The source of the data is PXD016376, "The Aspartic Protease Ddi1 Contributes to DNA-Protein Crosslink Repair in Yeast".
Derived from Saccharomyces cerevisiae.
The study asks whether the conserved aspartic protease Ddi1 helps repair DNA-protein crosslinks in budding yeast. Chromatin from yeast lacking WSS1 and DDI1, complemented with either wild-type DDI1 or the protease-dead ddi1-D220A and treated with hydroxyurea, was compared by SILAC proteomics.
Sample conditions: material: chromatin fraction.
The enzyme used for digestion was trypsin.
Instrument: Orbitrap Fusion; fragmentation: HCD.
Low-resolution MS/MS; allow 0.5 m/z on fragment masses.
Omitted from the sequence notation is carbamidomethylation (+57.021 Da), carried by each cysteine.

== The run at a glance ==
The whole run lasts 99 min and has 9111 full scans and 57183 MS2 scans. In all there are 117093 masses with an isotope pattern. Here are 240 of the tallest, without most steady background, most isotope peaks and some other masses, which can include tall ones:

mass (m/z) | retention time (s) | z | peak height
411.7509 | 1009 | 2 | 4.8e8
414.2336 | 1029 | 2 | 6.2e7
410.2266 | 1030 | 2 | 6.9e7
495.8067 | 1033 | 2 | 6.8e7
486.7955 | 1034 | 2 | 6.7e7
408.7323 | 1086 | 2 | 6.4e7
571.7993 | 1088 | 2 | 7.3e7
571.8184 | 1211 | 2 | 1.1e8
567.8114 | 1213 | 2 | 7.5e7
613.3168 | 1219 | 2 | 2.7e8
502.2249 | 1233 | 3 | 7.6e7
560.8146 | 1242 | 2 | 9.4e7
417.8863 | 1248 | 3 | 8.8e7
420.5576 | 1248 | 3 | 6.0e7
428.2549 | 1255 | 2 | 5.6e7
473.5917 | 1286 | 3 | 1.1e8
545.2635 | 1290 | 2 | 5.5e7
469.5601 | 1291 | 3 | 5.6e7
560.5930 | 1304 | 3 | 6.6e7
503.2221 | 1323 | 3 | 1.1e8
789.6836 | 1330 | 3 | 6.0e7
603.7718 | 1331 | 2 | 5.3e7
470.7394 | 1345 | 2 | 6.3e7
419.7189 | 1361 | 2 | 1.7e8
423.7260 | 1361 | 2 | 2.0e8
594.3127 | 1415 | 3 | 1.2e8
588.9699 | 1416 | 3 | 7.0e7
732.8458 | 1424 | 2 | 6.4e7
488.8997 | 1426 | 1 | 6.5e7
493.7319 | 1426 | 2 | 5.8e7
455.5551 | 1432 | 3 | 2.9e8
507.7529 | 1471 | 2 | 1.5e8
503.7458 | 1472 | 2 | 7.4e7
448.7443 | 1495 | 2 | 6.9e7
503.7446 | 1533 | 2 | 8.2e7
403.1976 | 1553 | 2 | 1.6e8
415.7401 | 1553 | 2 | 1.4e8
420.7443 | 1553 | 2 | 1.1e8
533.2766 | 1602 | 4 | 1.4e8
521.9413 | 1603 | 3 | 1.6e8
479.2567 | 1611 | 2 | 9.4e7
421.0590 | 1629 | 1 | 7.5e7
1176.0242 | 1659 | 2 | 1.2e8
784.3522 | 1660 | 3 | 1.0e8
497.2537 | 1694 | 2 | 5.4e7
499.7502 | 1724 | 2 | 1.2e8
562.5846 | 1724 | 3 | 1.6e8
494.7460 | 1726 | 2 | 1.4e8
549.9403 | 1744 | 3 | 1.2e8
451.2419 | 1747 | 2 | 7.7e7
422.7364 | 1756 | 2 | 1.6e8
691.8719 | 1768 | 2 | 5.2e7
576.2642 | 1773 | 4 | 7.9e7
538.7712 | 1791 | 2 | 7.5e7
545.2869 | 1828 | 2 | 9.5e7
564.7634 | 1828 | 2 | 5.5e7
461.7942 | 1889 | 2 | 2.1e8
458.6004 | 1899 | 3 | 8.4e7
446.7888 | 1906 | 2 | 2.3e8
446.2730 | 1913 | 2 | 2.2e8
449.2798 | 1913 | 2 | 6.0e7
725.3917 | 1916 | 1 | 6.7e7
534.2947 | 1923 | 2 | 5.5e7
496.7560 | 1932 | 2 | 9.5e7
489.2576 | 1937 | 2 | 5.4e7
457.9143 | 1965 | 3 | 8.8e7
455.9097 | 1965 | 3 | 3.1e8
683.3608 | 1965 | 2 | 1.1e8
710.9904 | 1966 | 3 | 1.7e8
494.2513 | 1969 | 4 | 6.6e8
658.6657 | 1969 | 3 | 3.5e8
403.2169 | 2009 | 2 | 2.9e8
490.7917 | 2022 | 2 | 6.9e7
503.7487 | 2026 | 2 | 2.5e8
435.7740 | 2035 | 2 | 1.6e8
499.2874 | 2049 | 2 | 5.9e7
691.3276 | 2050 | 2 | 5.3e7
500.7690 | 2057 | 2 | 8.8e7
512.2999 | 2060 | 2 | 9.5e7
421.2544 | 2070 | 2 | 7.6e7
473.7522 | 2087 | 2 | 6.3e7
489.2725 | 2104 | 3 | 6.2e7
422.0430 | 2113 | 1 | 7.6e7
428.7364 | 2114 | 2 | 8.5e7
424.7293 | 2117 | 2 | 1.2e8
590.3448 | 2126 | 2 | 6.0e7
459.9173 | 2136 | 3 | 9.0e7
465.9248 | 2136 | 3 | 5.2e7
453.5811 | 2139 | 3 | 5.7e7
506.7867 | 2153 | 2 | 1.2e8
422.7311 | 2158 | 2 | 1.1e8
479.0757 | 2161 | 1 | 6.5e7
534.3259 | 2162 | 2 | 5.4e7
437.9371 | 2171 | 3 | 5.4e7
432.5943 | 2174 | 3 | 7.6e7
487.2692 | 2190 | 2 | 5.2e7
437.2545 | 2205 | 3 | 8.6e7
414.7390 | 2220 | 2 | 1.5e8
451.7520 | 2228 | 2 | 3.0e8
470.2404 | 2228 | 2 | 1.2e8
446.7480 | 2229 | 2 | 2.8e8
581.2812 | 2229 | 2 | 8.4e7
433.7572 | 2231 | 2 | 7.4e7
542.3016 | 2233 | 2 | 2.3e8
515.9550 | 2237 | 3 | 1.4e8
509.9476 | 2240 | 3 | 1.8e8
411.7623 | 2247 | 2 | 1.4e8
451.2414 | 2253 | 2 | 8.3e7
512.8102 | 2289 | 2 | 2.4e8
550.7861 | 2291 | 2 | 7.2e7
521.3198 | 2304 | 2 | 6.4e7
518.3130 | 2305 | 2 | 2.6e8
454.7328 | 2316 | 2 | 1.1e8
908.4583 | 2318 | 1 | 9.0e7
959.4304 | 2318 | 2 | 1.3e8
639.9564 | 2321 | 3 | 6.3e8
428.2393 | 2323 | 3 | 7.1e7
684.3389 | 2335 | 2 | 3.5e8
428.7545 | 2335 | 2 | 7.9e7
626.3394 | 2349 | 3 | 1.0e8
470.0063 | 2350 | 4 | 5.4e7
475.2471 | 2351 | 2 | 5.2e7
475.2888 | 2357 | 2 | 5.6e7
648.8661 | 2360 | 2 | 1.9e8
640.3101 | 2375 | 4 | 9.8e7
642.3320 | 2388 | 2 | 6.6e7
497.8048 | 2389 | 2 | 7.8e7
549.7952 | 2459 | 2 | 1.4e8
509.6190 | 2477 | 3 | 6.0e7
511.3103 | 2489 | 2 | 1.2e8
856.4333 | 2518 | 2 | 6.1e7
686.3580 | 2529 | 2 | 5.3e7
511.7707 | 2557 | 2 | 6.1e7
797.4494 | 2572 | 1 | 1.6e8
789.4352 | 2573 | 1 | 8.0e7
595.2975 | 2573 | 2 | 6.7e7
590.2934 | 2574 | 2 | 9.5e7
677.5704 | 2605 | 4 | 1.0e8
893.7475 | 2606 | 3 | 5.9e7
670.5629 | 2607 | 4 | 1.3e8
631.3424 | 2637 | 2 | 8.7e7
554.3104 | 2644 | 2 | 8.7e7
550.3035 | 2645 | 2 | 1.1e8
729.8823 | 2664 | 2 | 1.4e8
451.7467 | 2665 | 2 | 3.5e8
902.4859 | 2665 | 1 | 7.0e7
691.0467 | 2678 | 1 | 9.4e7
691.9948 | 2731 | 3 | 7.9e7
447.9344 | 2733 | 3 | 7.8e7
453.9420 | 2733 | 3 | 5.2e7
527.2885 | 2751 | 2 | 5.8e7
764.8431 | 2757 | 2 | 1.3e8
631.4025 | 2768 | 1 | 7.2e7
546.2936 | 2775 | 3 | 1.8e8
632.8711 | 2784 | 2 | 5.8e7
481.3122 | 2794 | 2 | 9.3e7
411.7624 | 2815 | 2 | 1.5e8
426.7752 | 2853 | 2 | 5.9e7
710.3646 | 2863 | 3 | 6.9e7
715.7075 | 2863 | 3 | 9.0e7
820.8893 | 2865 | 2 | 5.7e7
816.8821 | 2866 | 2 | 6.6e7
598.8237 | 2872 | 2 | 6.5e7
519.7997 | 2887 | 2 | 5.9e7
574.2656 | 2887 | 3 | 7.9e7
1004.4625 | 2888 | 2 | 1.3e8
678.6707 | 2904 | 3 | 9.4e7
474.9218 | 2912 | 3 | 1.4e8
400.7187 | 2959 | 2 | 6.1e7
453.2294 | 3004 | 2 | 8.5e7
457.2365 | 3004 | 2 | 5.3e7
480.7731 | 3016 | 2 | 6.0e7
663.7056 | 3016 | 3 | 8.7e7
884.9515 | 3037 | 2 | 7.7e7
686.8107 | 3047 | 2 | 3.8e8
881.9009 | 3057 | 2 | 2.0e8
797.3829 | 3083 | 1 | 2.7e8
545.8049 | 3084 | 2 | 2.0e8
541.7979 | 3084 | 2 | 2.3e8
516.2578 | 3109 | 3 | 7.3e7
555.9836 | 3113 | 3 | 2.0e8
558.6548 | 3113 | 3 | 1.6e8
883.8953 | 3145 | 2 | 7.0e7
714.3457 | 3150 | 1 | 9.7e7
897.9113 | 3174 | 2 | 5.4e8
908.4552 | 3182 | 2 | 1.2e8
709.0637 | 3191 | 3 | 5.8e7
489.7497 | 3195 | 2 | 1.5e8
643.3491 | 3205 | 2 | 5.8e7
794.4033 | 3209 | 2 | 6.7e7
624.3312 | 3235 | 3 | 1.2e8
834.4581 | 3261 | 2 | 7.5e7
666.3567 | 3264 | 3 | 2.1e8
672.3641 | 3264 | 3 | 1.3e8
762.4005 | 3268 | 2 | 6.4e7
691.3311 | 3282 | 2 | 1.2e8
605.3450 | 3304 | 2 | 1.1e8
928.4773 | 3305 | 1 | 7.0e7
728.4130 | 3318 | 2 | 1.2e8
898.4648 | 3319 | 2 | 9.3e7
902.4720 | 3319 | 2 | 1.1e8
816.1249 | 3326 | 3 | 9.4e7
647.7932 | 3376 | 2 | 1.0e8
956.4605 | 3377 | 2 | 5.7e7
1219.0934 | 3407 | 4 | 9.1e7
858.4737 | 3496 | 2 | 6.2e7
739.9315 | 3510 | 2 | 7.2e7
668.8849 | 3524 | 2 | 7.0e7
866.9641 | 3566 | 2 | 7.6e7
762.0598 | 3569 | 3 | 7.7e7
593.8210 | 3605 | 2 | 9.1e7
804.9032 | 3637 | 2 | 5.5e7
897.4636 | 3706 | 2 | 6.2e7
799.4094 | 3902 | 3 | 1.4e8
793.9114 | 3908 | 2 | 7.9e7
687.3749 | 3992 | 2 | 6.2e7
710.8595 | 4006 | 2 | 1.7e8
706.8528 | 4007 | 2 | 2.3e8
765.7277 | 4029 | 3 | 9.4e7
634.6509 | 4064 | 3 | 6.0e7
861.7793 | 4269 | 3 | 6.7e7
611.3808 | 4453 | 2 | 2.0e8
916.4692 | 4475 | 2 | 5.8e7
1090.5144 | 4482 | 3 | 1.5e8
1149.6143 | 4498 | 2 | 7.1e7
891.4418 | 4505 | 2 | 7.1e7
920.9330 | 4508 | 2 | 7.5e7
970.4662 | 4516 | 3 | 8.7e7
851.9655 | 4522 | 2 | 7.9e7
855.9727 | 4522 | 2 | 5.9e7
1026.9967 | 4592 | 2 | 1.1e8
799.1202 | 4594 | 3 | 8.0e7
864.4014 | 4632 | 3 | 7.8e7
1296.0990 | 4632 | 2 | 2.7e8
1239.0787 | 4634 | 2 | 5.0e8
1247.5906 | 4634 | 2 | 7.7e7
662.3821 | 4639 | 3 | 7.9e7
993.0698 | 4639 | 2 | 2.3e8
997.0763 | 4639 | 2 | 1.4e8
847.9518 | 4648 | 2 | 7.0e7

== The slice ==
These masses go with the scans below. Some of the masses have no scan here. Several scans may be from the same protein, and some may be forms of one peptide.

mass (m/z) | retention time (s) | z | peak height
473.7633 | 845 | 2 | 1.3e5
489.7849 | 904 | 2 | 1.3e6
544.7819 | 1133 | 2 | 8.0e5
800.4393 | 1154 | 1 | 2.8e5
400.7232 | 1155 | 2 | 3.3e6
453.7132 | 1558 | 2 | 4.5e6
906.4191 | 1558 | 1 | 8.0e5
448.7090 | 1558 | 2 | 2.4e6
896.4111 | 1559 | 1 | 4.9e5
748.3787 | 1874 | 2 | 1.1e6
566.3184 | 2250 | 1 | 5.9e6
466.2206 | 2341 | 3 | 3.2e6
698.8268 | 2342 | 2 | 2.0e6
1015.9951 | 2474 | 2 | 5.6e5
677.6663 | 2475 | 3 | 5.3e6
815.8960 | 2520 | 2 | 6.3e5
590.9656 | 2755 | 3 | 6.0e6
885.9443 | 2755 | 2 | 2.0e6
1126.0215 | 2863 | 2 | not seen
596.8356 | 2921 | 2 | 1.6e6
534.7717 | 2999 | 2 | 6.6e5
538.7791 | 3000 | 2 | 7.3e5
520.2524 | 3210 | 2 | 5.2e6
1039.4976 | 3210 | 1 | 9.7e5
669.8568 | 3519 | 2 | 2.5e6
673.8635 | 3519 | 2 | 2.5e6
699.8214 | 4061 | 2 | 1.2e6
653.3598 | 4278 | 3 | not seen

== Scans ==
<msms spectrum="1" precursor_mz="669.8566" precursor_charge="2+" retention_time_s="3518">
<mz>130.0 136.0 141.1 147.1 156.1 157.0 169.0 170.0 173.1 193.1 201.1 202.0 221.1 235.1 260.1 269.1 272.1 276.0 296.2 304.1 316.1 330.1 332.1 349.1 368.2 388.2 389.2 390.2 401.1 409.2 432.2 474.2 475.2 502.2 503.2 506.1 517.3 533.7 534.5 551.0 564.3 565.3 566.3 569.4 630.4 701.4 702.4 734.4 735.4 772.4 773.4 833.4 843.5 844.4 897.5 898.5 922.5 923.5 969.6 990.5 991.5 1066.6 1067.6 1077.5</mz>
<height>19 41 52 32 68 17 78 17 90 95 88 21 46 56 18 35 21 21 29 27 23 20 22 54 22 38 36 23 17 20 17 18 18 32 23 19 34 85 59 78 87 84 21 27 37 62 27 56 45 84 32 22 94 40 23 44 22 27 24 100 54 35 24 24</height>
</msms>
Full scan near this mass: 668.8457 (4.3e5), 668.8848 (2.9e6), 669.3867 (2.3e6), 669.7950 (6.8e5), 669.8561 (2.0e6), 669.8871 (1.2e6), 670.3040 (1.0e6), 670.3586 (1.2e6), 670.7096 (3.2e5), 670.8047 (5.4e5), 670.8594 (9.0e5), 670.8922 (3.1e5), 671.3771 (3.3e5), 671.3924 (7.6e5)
Peptide matches:
1. GYQFAAALEGALK, 0.99
Protein: Glutamine--fructose-6-phosphate aminotransferase [isomerizing] (GFA1, P14742)
Identified fragments: y1 at 147.1 | y2 at 260.1 | y4 at 388.2 | y5 at 517.3 | y6 at 630.4 | y6++ at 316.1 | y7 at 701.4 | y8 at 772.4 | y9 at 843.5 | y10 at 990.5 | b2 at 221.1 | b3 at 349.1 | y1-NH3 at 130.0 | b3-NH3 at 332.1 | a2 at 193.1 | a9 at 923.5 | immonium Y at 136.0 | y7 isotope at 702.4 | y8 isotope at 773.4 | y9 isotope at 844.4 | y10 isotope at 991.5

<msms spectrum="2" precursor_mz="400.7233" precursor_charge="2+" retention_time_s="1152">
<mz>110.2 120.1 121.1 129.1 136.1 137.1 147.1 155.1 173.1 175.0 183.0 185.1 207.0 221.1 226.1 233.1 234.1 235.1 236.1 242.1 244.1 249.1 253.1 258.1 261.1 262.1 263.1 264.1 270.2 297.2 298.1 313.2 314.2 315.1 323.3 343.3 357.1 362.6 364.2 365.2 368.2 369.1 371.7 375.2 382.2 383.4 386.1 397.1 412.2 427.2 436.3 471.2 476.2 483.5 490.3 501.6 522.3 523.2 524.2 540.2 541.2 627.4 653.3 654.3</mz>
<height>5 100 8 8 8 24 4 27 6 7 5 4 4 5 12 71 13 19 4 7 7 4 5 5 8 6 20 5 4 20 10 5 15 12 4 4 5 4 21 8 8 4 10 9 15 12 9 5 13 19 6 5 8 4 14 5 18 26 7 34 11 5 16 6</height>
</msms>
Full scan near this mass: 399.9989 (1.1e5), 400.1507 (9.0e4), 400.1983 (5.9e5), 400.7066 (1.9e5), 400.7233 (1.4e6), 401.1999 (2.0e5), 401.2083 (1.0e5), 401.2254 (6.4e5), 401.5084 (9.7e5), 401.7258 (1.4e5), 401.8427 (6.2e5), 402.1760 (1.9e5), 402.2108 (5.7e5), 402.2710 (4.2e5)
Peptide matches:
1. FIQDAAK[Label:13C(6)15N(2)], 0.99
Protein: Tryptophan synthase (TRP5, P00931)
Identified fragments: y1 at 155.1 | y2 at 226.1 | y3 at 297.2 | y4 at 412.2 | y5 at 540.2 | y6 at 653.3 | b2 at 261.1 | y1-H2O at 137.1 | y5-H2O at 522.3 | y5-NH3 at 523.2 | a2 at 233.1 | a4 at 476.2 | y5-NH3 isotope at 524.2 | y5 isotope at 541.2 | y6 isotope at 654.3

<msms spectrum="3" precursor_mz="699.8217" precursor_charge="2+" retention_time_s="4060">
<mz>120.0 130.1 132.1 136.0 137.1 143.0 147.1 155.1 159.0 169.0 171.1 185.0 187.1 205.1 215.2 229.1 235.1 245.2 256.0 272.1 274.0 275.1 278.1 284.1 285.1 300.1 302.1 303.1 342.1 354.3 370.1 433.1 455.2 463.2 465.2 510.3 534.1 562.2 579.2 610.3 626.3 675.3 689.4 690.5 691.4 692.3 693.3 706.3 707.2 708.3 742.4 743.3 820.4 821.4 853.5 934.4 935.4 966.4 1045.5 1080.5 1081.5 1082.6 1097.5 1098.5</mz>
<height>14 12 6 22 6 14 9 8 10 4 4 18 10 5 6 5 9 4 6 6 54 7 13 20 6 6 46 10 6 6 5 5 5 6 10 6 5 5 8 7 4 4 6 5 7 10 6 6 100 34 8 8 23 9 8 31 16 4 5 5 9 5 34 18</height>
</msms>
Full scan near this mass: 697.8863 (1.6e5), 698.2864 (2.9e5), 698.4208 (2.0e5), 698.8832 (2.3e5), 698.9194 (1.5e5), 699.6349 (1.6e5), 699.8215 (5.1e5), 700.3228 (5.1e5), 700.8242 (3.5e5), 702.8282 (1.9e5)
Peptide matches:
1. DWYNLPFYDR[Label:13C(6)15N(4)], 0.99
Protein: Delta-1-pyrroline-5-carboxylate dehydrogenase, mitochondrial (PUT2, P07275)
Identified fragments: y1 at 185.0 | y2 at 300.1 | y3 at 463.2 | y4 at 610.3 | y5 at 707.2 | y5++ at 354.3 | y6 at 820.4 | y7 at 934.4 | y8 at 1097.5 | b2 at 302.1 | b3 at 465.2 | b4 at 579.2 | b5 at 692.3 | y5-H2O at 689.4 | y8-NH3 at 1080.5 | b2-H2O at 284.1 | b4-NH3 at 562.2 | b5-NH3 at 675.3 | b8-H2O at 1081.5 | a2 at 274.0 | immonium F at 120.0 | immonium Y at 136.0 | immonium W at 159.0 | y5 isotope at 708.3 | y6 isotope at 821.4 | y7 isotope at 935.4 | b8-H2O isotope at 1082.6 | y8 isotope at 1098.5

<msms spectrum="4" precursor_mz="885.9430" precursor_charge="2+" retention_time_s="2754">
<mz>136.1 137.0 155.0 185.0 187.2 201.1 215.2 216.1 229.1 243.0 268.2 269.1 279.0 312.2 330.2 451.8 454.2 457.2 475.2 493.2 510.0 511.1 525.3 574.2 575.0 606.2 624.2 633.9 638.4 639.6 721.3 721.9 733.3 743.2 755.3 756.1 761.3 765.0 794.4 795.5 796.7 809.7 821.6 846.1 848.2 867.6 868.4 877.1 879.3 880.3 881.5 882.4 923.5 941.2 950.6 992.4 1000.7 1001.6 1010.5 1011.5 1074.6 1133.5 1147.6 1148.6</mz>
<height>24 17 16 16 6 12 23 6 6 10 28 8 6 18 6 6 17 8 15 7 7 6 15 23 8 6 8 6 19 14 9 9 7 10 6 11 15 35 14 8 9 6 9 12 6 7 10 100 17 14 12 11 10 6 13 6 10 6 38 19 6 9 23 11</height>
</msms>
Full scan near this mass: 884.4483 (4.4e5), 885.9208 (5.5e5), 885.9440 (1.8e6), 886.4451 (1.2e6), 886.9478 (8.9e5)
Peptide matches:
1. EISYMHSEGVLAGELK[Label:13C(6)15N(2)], 0.99
Protein: Glutamine--fructose-6-phosphate aminotransferase [isomerizing] (GFA1, P14742)
Identified fragments: y1 at 155.0 | y2 at 268.2 | y4 at 454.2 | y5 at 525.3 | y6 at 638.4 | y8 at 794.4 | y9 at 923.5 | y10 at 1010.5 | y11 at 1147.6 | y11++ at 574.2 | y13++ at 721.3 | y14++ at 765.0 | y15++ at 821.6 | b2 at 243.0 | b3 at 330.2 | b4 at 493.2 | b5 at 624.2 | b6 at 761.3 | b10 at 1133.5 | y10-H2O at 992.4 | b3-H2O at 312.2 | b4-H2O at 475.2 | b5-H2O at 606.2 | a2 at 215.2 | a6 at 733.3 | prec-H2O++ at 877.1 | immonium Y at 136.1 | y8 isotope at 795.5 | y10 isotope at 1011.5 | y11 isotope at 1148.6

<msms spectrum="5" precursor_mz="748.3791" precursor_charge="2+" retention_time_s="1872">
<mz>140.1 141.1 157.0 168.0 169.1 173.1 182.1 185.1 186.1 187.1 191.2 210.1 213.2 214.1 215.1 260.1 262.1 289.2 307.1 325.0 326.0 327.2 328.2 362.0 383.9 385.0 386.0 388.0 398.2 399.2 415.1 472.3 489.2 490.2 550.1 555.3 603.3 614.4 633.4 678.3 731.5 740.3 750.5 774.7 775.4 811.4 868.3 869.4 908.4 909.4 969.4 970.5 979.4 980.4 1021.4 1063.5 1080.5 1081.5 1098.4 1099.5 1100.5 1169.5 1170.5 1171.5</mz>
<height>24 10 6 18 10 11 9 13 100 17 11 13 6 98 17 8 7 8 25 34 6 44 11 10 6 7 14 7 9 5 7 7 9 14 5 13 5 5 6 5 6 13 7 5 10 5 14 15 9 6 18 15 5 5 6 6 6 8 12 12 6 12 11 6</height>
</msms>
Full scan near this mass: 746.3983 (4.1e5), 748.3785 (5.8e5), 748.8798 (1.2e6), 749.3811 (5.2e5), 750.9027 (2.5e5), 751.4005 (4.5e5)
Peptide matches:
1. NVIAETGAGQHGVATA, 0.99
Protein: Tryptophan synthase (TRP5, P00931)
Identified fragments: y2 at 191.2 | y3 at 262.1 | y6 at 555.3 | y8 at 740.3 | y9 at 811.4 | y10 at 868.3 | y11 at 969.4 | y12 at 1098.4 | y13 at 1169.5 | b2 at 214.1 | b3 at 327.2 | b4 at 398.2 | y2-H2O at 173.1 | y12-H2O at 1080.5 | y12-NH3 at 1081.5 | a2 at 186.1 | y13 isotope at 1170.5

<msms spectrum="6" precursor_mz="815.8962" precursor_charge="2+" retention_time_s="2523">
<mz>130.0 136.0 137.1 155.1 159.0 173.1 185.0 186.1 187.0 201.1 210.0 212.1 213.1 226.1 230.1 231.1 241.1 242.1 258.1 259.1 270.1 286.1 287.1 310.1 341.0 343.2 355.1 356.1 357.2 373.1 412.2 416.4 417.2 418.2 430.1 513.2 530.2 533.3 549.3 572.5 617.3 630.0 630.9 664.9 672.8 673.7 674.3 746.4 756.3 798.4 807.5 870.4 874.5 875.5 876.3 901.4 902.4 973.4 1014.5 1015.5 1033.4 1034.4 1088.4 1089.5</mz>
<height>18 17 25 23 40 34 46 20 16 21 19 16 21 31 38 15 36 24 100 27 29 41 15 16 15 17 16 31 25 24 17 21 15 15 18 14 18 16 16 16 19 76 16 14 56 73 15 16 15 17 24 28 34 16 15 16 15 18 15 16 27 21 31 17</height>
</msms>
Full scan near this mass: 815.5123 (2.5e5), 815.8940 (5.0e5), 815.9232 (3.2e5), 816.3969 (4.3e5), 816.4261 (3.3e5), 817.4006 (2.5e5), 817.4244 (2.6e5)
Peptide matches:
1. WVSPQYTQEEIDK[Label:13C(6)15N(2)], 0.99
Protein: Apurinic-apyrimidinic endonuclease 1 (APN1, P22936)
Identified fragments: y1 at 155.1 | y2 at 270.1 | y7 at 870.4 | y8 at 1033.4 | y10++ at 630.0 | y11++ at 673.7 | b2 at 286.1 | b3 at 373.1 | y1-H2O at 137.1 | b3-H2O at 355.1 | b8-NH3 at 973.4 | a2 at 258.1 | immonium Y at 136.0 | y8 isotope at 1034.4

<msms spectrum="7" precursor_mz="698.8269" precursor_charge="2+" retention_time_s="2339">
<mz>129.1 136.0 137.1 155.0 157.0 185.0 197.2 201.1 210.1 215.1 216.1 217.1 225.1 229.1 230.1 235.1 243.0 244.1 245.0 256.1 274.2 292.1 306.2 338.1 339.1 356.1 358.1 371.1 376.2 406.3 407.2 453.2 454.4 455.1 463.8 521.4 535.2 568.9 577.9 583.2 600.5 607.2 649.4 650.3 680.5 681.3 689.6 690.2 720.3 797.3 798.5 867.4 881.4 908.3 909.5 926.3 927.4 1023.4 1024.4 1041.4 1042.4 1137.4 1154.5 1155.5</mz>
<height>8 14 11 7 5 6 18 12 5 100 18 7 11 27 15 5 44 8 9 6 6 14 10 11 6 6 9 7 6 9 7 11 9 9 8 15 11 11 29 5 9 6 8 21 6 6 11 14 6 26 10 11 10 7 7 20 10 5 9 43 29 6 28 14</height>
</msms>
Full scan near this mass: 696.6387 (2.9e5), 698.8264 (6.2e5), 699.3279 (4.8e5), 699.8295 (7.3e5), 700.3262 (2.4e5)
Peptide matches:
1. EILDEFDENHK[Label:13C(6)15N(2)], 0.99
Protein: Tryptophan synthase (TRP5, P00931)
Identified fragments: y1 at 155.0 | y2 at 292.1 | y3 at 406.3 | y4 at 535.2 | y5 at 650.3 | y6 at 797.3 | y7 at 926.3 | y7++ at 463.8 | y8 at 1041.4 | y8++ at 521.4 | y9 at 1154.5 | y9++ at 577.9 | b2 at 243.0 | b3 at 356.1 | y2-H2O at 274.2 | y7-H2O at 908.3 | y7-NH3 at 909.5 | y8-H2O at 1023.4 | y9-NH3 at 1137.4 | y9-H2O++ at 568.9 | b2-H2O at 225.1 | b3-H2O at 338.1 | b4-H2O at 453.2 | b5-NH3 at 583.2 | a2 at 215.1 | prec-H2O++ at 689.6 | y6 isotope at 798.5 | y7 isotope at 927.4 | y8 isotope at 1042.4 | y9 isotope at 1155.5

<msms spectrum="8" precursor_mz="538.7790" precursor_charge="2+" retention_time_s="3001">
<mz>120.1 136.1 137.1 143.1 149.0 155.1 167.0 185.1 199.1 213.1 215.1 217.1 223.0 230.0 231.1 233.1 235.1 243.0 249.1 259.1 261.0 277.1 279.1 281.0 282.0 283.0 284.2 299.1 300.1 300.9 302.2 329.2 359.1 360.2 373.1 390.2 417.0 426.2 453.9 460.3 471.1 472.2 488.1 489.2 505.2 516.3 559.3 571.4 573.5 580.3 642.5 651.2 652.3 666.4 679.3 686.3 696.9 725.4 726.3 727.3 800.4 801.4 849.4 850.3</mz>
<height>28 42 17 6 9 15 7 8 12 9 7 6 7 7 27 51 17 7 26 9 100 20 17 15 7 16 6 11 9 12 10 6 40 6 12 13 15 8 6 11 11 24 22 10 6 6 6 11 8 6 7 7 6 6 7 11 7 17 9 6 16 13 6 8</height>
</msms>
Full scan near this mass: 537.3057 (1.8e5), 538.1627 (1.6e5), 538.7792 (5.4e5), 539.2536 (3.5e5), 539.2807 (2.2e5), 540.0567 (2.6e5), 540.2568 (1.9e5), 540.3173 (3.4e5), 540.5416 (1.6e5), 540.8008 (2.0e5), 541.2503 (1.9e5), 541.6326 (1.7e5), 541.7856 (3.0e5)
Peptide matches:
1. EFNDVIGFK[Label:13C(6)15N(2)], 0.99
Protein: Apurinic-apyrimidinic endonuclease 1 (APN1, P22936)
Identified fragments: y1 at 155.1 | y2 at 302.2 | y3 at 359.1 | y4 at 472.2 | y5 at 571.4 | y6 at 686.3 | y7 at 800.4 | b2 at 277.1 | b2-H2O at 259.1 | b3-H2O at 373.1 | b4-H2O at 488.1 | a2 at 249.1 | immonium F at 120.1 | y3 isotope at 360.2

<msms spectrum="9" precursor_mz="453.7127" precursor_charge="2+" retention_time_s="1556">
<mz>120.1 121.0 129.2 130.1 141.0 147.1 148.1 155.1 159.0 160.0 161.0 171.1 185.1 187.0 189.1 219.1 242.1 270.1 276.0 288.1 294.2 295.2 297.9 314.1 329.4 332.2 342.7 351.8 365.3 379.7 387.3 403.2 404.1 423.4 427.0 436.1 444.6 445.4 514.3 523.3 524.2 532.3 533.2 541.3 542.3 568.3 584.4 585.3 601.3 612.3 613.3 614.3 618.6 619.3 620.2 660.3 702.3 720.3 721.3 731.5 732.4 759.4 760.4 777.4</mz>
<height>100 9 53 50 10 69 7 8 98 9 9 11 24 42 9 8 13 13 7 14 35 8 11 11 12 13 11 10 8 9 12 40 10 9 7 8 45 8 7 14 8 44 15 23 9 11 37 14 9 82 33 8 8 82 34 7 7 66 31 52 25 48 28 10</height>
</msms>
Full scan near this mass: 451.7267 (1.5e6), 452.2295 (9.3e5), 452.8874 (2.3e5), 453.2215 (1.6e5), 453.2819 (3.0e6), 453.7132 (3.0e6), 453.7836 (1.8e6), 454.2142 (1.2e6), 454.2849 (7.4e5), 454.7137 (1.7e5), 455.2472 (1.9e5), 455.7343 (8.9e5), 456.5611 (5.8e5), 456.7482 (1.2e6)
Peptide matches:
1. DATSEAFR[Label:13C(6)15N(4)], 0.99
Protein: Tryptophan synthase (TRP5, P00931)
Identified fragments: y1 at 185.1 | y2 at 332.2 | y3 at 403.2 | y4 at 532.3 | y5 at 619.3 | y6 at 720.3 | b2 at 187.0 | b3 at 288.1 | y2-H2O at 314.1 | y4-H2O at 514.3 | y6-H2O at 702.3 | b3-H2O at 270.1 | a2 at 159.0 | prec-H2O++ at 444.6 | immonium F at 120.1 | y3 isotope at 404.1 | y4 isotope at 533.2 | y5 isotope at 620.2 | y6 isotope at 721.3

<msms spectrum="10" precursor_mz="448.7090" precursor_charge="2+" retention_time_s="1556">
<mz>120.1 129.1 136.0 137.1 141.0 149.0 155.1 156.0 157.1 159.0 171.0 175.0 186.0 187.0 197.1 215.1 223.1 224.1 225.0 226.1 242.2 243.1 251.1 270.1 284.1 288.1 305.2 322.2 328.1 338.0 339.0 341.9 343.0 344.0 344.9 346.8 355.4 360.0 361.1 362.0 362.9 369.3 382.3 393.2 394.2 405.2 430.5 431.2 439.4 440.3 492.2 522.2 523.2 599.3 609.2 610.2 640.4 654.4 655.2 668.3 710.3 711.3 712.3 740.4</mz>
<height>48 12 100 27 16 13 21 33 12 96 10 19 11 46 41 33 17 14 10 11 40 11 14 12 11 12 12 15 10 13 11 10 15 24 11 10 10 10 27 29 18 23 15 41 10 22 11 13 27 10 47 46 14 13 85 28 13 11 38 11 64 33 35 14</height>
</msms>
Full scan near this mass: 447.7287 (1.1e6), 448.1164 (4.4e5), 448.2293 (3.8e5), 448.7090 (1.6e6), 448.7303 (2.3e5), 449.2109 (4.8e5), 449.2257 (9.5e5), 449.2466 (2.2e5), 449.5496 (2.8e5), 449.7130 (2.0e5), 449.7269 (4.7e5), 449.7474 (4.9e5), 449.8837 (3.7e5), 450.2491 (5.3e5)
Compared with scan 9, this peptide measures about 10.01 Da lighter. Shared peaks include scan 9's b2 and b3. Shifted by that mass: scan 9's y1 to 175.0, y2 to 322.2, y3 to 393.2, y4 to 522.2, y5 to 609.2.
Peptide matches:
1. DATSEAFR, 0.99
Protein: Tryptophan synthase (TRP5, P00931)
Identified fragments: y1 at 175.0 | y2 at 322.2 | y3 at 393.2 | y4 at 522.2 | y5 at 609.2 | y6 at 710.3 | b2 at 187.0 | b3 at 288.1 | b3-H2O at 270.1 | a2 at 159.0 | y5++ or y2-NH3 at 305.2 | immonium F at 120.1 | y3 isotope at 394.2 | y4 isotope at 523.2 | y5 isotope at 610.2 | y6 isotope at 711.3

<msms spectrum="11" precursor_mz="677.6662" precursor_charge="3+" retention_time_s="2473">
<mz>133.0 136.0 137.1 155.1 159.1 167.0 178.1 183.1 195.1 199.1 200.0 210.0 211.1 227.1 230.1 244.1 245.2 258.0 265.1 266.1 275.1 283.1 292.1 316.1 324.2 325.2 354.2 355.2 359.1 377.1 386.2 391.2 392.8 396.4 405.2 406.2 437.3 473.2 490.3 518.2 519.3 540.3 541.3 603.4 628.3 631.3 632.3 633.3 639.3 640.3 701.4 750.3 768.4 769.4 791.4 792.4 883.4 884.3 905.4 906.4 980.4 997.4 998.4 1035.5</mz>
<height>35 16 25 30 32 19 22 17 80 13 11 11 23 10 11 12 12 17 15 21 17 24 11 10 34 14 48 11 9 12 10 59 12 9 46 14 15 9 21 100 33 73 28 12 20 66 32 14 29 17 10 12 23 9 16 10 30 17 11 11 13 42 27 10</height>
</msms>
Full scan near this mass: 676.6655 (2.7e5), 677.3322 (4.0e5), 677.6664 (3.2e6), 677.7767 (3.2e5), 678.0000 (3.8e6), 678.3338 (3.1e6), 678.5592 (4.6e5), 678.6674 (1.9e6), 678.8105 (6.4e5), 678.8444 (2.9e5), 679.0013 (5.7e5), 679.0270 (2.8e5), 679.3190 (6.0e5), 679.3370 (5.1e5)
Peptide matches:
1. GHPIIICNENDEVWAQK[Label:13C(6)15N(2)], 0.99
Protein: Glutamine--fructose-6-phosphate aminotransferase [isomerizing] (GFA1, P14742)
Identified fragments: y1 at 155.1 | y2 at 283.1 | y3 at 354.2 | y4 at 540.3 | y5 at 639.3 | y6 at 768.4 | y7 at 883.4 | y8 at 997.4 | b2 at 195.1 | b3 at 292.1 | b4 at 405.2 | b5 at 518.2 | b6 at 631.3 | b6++ at 316.1 | b7 at 791.4 | b7++ at 396.4 | b8 at 905.4 | y1-H2O at 137.1 | y2-H2O at 265.1 | y2-NH3 at 266.1 | y8-NH3 at 980.4 | a2 at 167.0 | a4 at 377.1 | a6 at 603.4 | a5 or y8-H2O++ at 490.3 | immonium W at 159.1 | y3 isotope at 355.2 | b4 isotope at 406.2 | b5 isotope at 519.3 | y4 isotope at 541.3 | y6 isotope at 769.4 | b7 isotope at 792.4 | y7 isotope at 884.3 | y8 isotope at 998.4

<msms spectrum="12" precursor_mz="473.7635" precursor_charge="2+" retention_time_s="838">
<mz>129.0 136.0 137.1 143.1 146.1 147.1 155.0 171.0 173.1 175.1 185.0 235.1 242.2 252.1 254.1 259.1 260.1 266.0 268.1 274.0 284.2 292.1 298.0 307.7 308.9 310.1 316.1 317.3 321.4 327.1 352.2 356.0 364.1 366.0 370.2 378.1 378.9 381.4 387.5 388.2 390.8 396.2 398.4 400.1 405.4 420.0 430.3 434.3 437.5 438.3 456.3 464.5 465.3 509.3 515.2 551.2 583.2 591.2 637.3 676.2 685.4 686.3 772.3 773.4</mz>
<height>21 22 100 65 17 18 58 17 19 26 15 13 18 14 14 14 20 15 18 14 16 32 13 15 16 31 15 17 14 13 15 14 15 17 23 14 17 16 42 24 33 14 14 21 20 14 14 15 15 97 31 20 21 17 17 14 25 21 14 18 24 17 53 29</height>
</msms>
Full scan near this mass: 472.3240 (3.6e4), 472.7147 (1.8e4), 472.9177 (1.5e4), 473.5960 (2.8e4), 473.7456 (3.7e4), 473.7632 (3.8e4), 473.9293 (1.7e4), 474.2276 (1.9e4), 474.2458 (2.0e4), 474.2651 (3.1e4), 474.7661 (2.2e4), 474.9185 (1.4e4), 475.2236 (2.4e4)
Peptide matches:
1. GDHQLQLK[Label:13C(6)15N(2)], 0.99
Protein: Apurinic-apyrimidinic endonuclease 1 (APN1, P22936)
Identified fragments: y1 at 155.0 | y2 at 268.1 | y3 at 396.2 | y4 at 509.3 | y5 at 637.3 | b2 at 173.1 | b3 at 310.1 | b4 at 438.3 | b5 at 551.2 | y1-H2O at 137.1 | b3-H2O at 292.1

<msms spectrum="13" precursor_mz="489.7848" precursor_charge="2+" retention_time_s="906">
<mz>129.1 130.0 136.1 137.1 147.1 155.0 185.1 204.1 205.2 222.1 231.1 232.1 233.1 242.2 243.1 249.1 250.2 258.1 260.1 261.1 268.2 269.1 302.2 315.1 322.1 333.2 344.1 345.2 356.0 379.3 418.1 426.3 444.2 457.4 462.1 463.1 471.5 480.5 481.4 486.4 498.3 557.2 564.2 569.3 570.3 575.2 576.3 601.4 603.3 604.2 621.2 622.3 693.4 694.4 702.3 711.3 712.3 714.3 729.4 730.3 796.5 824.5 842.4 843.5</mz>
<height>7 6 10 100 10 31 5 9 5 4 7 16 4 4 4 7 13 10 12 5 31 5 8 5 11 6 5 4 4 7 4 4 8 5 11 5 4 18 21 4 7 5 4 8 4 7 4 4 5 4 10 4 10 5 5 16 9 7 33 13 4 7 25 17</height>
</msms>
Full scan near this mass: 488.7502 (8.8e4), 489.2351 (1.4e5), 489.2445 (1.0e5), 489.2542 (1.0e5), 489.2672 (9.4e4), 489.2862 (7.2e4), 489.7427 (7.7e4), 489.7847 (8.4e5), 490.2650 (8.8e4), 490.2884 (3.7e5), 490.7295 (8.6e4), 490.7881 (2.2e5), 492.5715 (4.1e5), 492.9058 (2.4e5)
Peptide matches:
1. K[Label:13C(6)15N(2)]LCATELK[Label:13C(6)15N(2)], 0.99
Protein: Glutamine--fructose-6-phosphate aminotransferase [isomerizing] (GFA1, P14742)
Identified fragments: y1 at 155.0 | y2 at 268.2 | y4 at 498.3 | y5 at 569.3 | y6 at 729.4 | y7 at 842.4 | b2 at 250.2 | b6 at 711.3 | y1-H2O at 137.1 | y3-H2O at 379.3 | b2-H2O at 232.1 | b5-H2O at 564.2 | b6-H2O at 693.4 | a2 at 222.1 | y5 isotope at 570.3 | y6 isotope at 730.3

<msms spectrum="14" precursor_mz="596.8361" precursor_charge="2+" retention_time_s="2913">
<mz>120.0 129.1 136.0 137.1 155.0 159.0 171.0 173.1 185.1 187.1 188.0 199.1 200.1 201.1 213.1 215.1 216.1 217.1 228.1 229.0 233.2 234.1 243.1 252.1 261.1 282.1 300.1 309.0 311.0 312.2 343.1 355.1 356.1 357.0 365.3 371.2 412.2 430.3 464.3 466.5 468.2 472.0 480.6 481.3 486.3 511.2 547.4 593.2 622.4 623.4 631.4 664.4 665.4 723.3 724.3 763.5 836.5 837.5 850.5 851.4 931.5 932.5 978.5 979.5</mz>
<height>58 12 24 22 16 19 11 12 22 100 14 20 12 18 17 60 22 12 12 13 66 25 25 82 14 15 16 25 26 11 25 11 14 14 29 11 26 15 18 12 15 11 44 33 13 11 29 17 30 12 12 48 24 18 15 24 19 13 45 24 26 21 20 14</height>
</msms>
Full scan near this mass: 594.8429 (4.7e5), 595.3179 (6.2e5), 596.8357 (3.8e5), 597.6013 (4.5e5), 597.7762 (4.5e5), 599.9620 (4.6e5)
Peptide matches:
1. DVQSVAEVLPK[Label:13C(6)15N(2)], 0.99
Protein: Tryptophan synthase (TRP5, P00931)
Identified fragments: y1 at 155.0 | y2 at 252.1 | y3 at 365.3 | y4 at 464.3 | y5 at 593.2 | y6 at 664.4 | y7 at 763.5 | y8 at 850.5 | y9 at 978.5 | b2 at 215.1 | b3 at 343.1 | b4 at 430.3 | b4-H2O at 412.2 | b5-H2O at 511.2 | a2 at 187.1 | y6 isotope at 665.4 | y8 isotope at 851.4 | y9 isotope at 979.5

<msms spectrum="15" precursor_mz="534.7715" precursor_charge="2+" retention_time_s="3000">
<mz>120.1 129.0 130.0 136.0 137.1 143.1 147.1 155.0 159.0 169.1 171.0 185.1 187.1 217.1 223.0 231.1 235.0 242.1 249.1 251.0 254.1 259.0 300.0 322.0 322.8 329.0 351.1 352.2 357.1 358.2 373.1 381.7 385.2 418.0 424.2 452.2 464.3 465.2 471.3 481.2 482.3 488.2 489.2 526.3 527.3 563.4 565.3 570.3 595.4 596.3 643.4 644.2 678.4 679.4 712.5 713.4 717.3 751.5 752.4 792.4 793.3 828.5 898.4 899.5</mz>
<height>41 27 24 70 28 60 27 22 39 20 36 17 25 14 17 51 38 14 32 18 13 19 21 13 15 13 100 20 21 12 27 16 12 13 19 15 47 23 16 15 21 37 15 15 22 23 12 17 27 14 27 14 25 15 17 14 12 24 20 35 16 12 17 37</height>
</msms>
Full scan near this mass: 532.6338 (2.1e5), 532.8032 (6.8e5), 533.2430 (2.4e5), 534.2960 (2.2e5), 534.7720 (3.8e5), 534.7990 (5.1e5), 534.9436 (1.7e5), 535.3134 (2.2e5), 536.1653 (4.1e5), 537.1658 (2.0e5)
Against scan 8, this peptide measures about 8.02 Da lighter. Shifted by that mass: that scan's y1 to 147.1, y3 to 351.1, y4 to 464.3, y5 to 563.4, y6 to 678.4.
Peptide matches:
1. EFNDVIGFK, 0.99
Protein: Apurinic-apyrimidinic endonuclease 1 (APN1, P22936)
Identified fragments: y1 at 147.1 | y3 at 351.1 | y4 at 464.3 | y5 at 563.4 | y6 at 678.4 | y7 at 792.4 | y1-H2O at 129.0 | b3-H2O at 373.1 | b4-H2O at 488.2 | a2 at 249.1 | immonium F at 120.1 | y3 isotope at 352.2 | b4-H2O isotope at 489.2 | y7 isotope at 793.3

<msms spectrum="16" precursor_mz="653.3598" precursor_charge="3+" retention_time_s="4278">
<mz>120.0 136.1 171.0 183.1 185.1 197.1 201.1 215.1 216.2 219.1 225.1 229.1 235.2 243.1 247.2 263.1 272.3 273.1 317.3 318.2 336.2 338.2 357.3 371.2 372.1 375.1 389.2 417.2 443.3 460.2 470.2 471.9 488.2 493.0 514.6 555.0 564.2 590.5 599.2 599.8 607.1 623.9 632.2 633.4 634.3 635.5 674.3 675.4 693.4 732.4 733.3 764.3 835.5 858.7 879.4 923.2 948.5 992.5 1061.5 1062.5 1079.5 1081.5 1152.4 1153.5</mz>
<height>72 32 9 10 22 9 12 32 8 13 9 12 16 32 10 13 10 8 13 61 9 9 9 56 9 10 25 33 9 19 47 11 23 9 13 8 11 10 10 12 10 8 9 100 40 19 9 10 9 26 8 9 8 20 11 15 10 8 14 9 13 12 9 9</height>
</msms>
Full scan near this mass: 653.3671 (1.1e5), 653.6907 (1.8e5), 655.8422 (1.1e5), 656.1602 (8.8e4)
Peptide matches:
1. LELLSHIADSFVYVVSR[Label:13C(6)15N(4)], 0.99
Protein: Tryptophan synthase (TRP5, P00931)
Identified fragments: y1 at 185.1 | y3 at 371.2 | y4 at 470.2 | y5 at 633.4 | y5++ at 317.3 | y6 at 732.4 | y7 at 879.4 | y9 at 1081.5 | y10 at 1152.4 | y15++ at 858.7 | y16++ at 923.2 | b2 at 243.1 | b6 at 693.4 | b9 at 992.5 | b10 at 1079.5 | y8-H2O at 948.5 | b2-H2O at 225.1 | b3-H2O at 338.2 | b6-H2O at 675.4 | b10-H2O at 1061.5 | a2 at 215.1 | immonium F at 120.0 | immonium Y at 136.1 | y3 isotope at 372.1 | y5 isotope at 634.3 | y6 isotope at 733.3 | b10-H2O isotope at 1062.5

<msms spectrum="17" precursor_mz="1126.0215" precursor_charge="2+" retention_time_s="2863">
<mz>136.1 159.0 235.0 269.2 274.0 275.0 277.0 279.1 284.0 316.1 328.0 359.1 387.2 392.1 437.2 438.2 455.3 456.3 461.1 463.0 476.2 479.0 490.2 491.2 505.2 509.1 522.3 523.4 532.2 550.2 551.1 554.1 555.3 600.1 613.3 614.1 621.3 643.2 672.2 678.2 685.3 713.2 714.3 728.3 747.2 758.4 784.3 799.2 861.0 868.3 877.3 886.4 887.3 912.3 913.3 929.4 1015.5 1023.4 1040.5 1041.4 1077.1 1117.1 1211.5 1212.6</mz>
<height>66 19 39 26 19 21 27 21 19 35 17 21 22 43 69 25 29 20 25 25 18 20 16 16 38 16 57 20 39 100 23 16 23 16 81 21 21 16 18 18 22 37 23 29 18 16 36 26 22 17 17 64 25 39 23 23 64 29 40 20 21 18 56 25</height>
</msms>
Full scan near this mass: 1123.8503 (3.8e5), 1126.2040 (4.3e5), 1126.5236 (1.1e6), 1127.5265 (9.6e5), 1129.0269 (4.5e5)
Peptide matches:
1. YASDLYAQQPVESADGTWNK[Label:13C(6)15N(2)], 0.99
Protein: Delta-1-pyrroline-5-carboxylate dehydrogenase, mitochondrial (PUT2, P07275)
Identified fragments: y2 at 269.2 | y3 at 455.3 | y5 at 613.3 | y6 at 728.3 | y7 at 799.2 | y8 at 886.4 | y9 at 1015.5 | y11 at 1211.5 | b2 at 235.0 | b4 at 437.2 | b5 at 550.2 | b6 at 713.2 | b7 at 784.3 | b8 at 912.3 | b9 at 1040.5 | b5-H2O at 532.2 | b9-NH3 at 1023.4 | a6 at 685.3 | prec-H2O++ at 1117.1 | immonium W at 159.0 | b5 isotope at 551.1 | y5 isotope at 614.1 | y8 isotope at 887.3 | b8 isotope at 913.3 | b9 isotope at 1041.4 | y11 isotope at 1212.6

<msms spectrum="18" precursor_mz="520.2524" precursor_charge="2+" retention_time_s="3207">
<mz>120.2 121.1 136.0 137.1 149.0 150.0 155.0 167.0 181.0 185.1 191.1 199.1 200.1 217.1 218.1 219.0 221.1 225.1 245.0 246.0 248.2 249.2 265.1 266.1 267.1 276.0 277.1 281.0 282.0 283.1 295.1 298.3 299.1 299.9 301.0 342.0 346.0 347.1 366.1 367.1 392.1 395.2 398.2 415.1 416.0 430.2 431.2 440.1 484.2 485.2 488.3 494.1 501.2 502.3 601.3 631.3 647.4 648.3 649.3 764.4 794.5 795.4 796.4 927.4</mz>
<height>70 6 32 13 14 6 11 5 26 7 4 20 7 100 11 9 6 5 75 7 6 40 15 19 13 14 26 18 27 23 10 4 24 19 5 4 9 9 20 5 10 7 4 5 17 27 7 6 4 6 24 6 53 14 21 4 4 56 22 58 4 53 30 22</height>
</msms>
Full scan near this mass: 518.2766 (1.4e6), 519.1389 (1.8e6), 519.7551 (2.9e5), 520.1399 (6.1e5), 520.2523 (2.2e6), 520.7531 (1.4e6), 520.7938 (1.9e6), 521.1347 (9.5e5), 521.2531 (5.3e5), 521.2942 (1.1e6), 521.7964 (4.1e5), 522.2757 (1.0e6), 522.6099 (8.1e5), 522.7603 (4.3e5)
Peptide matches:
1. DEFFAFQK[Label:13C(6)15N(2)], 0.99
Protein: Tryptophan synthase (TRP5, P00931)
Identified fragments: y1 at 155.0 | y3 at 430.2 | y4 at 501.2 | y5 at 648.3 | y6 at 795.4 | y6++ at 398.2 | b2 at 245.0 | b3 at 392.1 | y2-H2O at 265.1 | y2-NH3 at 266.1 | y4-NH3 at 484.2 | y5-NH3 at 631.3 | a2 at 217.1 | immonium F at 120.2 | y3 isotope at 431.2 | y4 isotope at 502.3 | y5 isotope at 649.3 | y6 isotope at 796.4

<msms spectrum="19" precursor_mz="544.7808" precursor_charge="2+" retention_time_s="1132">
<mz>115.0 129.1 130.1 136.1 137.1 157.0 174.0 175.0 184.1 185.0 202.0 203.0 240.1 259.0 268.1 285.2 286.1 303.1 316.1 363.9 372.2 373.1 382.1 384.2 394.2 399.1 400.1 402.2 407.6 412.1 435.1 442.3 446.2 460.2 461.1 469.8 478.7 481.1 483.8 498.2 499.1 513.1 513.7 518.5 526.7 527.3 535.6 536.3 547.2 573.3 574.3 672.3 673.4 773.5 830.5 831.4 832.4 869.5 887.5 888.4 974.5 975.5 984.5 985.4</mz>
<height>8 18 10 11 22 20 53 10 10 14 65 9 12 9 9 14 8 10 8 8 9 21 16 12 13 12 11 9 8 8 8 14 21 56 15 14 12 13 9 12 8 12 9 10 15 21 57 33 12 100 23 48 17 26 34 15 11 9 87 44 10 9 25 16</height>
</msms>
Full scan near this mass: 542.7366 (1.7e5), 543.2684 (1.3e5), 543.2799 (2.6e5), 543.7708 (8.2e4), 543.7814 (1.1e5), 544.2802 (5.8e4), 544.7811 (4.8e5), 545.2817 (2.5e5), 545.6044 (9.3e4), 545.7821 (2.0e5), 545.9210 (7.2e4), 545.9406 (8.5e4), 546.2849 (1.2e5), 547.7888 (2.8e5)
Peptide matches:
1. NSGGTVLSSTR[Label:13C(6)15N(4)], 0.99
Protein: Congo red hypersensitive protein 2 (UTR2, P32623)
Identified fragments: y2 at 286.1 | y3 at 373.1 | y4 at 460.2 | y5 at 573.3 | y6 at 672.3 | y7 at 773.5 | y8 at 830.5 | y9 at 887.5 | y10 at 974.5 | b2 at 202.0 | b3 at 259.0 | b4 at 316.1 | y2-H2O at 268.1 | b2-H2O at 184.1 | b5-H2O at 399.1 | b6-H2O at 498.2 | a2 at 174.0 | y1 or b2-NH3 at 185.0 | prec-H2O++ at 535.6 | y4 isotope at 461.1 | y5 isotope at 574.3 | y6 isotope at 673.4 | y8 isotope at 831.4 | y9 isotope at 888.4

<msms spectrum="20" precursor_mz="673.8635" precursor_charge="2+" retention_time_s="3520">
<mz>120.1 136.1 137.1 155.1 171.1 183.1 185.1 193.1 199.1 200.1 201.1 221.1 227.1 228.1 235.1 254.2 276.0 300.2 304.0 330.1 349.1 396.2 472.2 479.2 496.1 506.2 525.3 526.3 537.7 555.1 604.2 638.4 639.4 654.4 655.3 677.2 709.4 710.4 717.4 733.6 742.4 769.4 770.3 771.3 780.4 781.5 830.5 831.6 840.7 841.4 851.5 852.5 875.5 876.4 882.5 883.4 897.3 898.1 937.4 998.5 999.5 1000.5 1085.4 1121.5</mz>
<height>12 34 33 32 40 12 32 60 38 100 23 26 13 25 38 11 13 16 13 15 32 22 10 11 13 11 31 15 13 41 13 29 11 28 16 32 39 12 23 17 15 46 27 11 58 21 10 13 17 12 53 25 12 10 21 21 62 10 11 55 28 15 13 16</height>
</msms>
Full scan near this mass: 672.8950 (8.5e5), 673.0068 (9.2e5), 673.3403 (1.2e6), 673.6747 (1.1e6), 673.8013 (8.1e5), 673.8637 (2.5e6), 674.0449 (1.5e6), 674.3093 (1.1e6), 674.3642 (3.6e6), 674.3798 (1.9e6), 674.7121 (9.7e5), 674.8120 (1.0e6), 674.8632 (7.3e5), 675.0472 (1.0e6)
Compared with scan 1, the neutral mass is about 8.01 Da heavier. The peaks in common include that scan's b2 and b3. Shifted by that mass: scan 1's y1 to 155.1, y4 to 396.2, y5 to 525.3, y6 to 638.4, y7 to 709.4.
Peptide matches:
1. GYQFAAALEGALK[Label:13C(6)15N(2)], 0.99
Protein: Glutamine--fructose-6-phosphate aminotransferase [isomerizing] (GFA1, P14742)
Identified fragments: y1 at 155.1 | y4 at 396.2 | y5 at 525.3 | y6 at 638.4 | y7 at 709.4 | y8 at 780.4 | y9 at 851.5 | y10 at 998.5 | b2 at 221.1 | b3 at 349.1 | b4 at 496.1 | b4-NH3 at 479.2 | a2 at 193.1 | immonium F at 120.1 | immonium Y at 136.1 | y6 isotope at 639.4 | y7 isotope at 710.4 | y8 isotope at 781.5 | y9 isotope at 852.5 | y10 isotope at 999.5

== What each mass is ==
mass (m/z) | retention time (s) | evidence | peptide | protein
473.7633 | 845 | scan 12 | GDHQLQLK[Label:13C(6)15N(2)] | APN1
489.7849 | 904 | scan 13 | K[Label:13C(6)15N(2)]LCATELK[Label:13C(6)15N(2)] | GFA1
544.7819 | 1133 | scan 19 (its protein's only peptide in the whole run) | NSGGTVLSSTR[Label:13C(6)15N(4)] | UTR2 (rests on one peptide)
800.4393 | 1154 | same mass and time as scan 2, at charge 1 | FIQDAAK[Label:13C(6)15N(2)] | TRP5
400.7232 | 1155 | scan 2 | FIQDAAK[Label:13C(6)15N(2)] | TRP5
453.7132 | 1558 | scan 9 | DATSEAFR[Label:13C(6)15N(4)] | TRP5
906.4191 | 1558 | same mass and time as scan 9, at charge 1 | DATSEAFR[Label:13C(6)15N(4)] | TRP5
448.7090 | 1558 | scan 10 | DATSEAFR | TRP5
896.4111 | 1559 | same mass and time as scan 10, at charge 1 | DATSEAFR | TRP5
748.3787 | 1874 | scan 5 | NVIAETGAGQHGVATA | TRP5
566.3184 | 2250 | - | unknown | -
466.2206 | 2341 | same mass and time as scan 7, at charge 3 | EILDEFDENHK[Label:13C(6)15N(2)] | TRP5
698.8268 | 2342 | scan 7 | EILDEFDENHK[Label:13C(6)15N(2)] | TRP5
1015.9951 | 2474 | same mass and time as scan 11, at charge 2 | GHPIIICNENDEVWAQK[Label:13C(6)15N(2)] | GFA1
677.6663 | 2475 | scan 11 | GHPIIICNENDEVWAQK[Label:13C(6)15N(2)] | GFA1
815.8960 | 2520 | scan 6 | WVSPQYTQEEIDK[Label:13C(6)15N(2)] | APN1
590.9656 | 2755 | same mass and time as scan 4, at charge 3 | EISYMHSEGVLAGELK[Label:13C(6)15N(2)] | GFA1
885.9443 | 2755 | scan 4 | EISYMHSEGVLAGELK[Label:13C(6)15N(2)] | GFA1
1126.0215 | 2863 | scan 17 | YASDLYAQQPVESADGTWNK[Label:13C(6)15N(2)] | PUT2
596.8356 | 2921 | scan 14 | DVQSVAEVLPK[Label:13C(6)15N(2)] | TRP5
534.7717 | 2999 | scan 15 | EFNDVIGFK | APN1
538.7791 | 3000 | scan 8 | EFNDVIGFK[Label:13C(6)15N(2)] | APN1
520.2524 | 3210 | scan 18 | DEFFAFQK[Label:13C(6)15N(2)] | TRP5
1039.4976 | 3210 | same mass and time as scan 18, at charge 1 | DEFFAFQK[Label:13C(6)15N(2)] | TRP5
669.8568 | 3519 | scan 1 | GYQFAAALEGALK | GFA1
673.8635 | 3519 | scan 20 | GYQFAAALEGALK[Label:13C(6)15N(2)] | GFA1
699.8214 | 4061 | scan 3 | DWYNLPFYDR[Label:13C(6)15N(4)] | PUT2
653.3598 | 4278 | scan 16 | LELLSHIADSFVYVVSR[Label:13C(6)15N(4)] | TRP5

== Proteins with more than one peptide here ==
- Scans 1, 4, 11, 13 and 20: 4 peptides of Glutamine--fructose-6-phosphate aminotransferase [isomerizing] (GFA1, P14742). These scans cover residues 560-567, 578-590, 593-608 and 646-662 of its 717 residues.
- Scans 2, 5, 7, 9, 10, 14, 16 and 18: 7 peptides of Tryptophan synthase (TRP5, P00931). These scans cover residues 115-121, 164-180, 273-280, 291-301, 402-417, 465-472 and 680-690 of its 707 residues.
- Scans 3 and 17: 2 peptides of Delta-1-pyrroline-5-carboxylate dehydrogenase, mitochondrial (PUT2, P07275). These scans cover residues 115-124 and 176-195 of its 575 residues.
- Scans 6, 8, 12 and 15: 3 peptides of Apurinic-apyrimidinic endonuclease 1 (APN1, P22936). These scans cover residues 52-64, 130-137 and 215-223 of its 367 residues.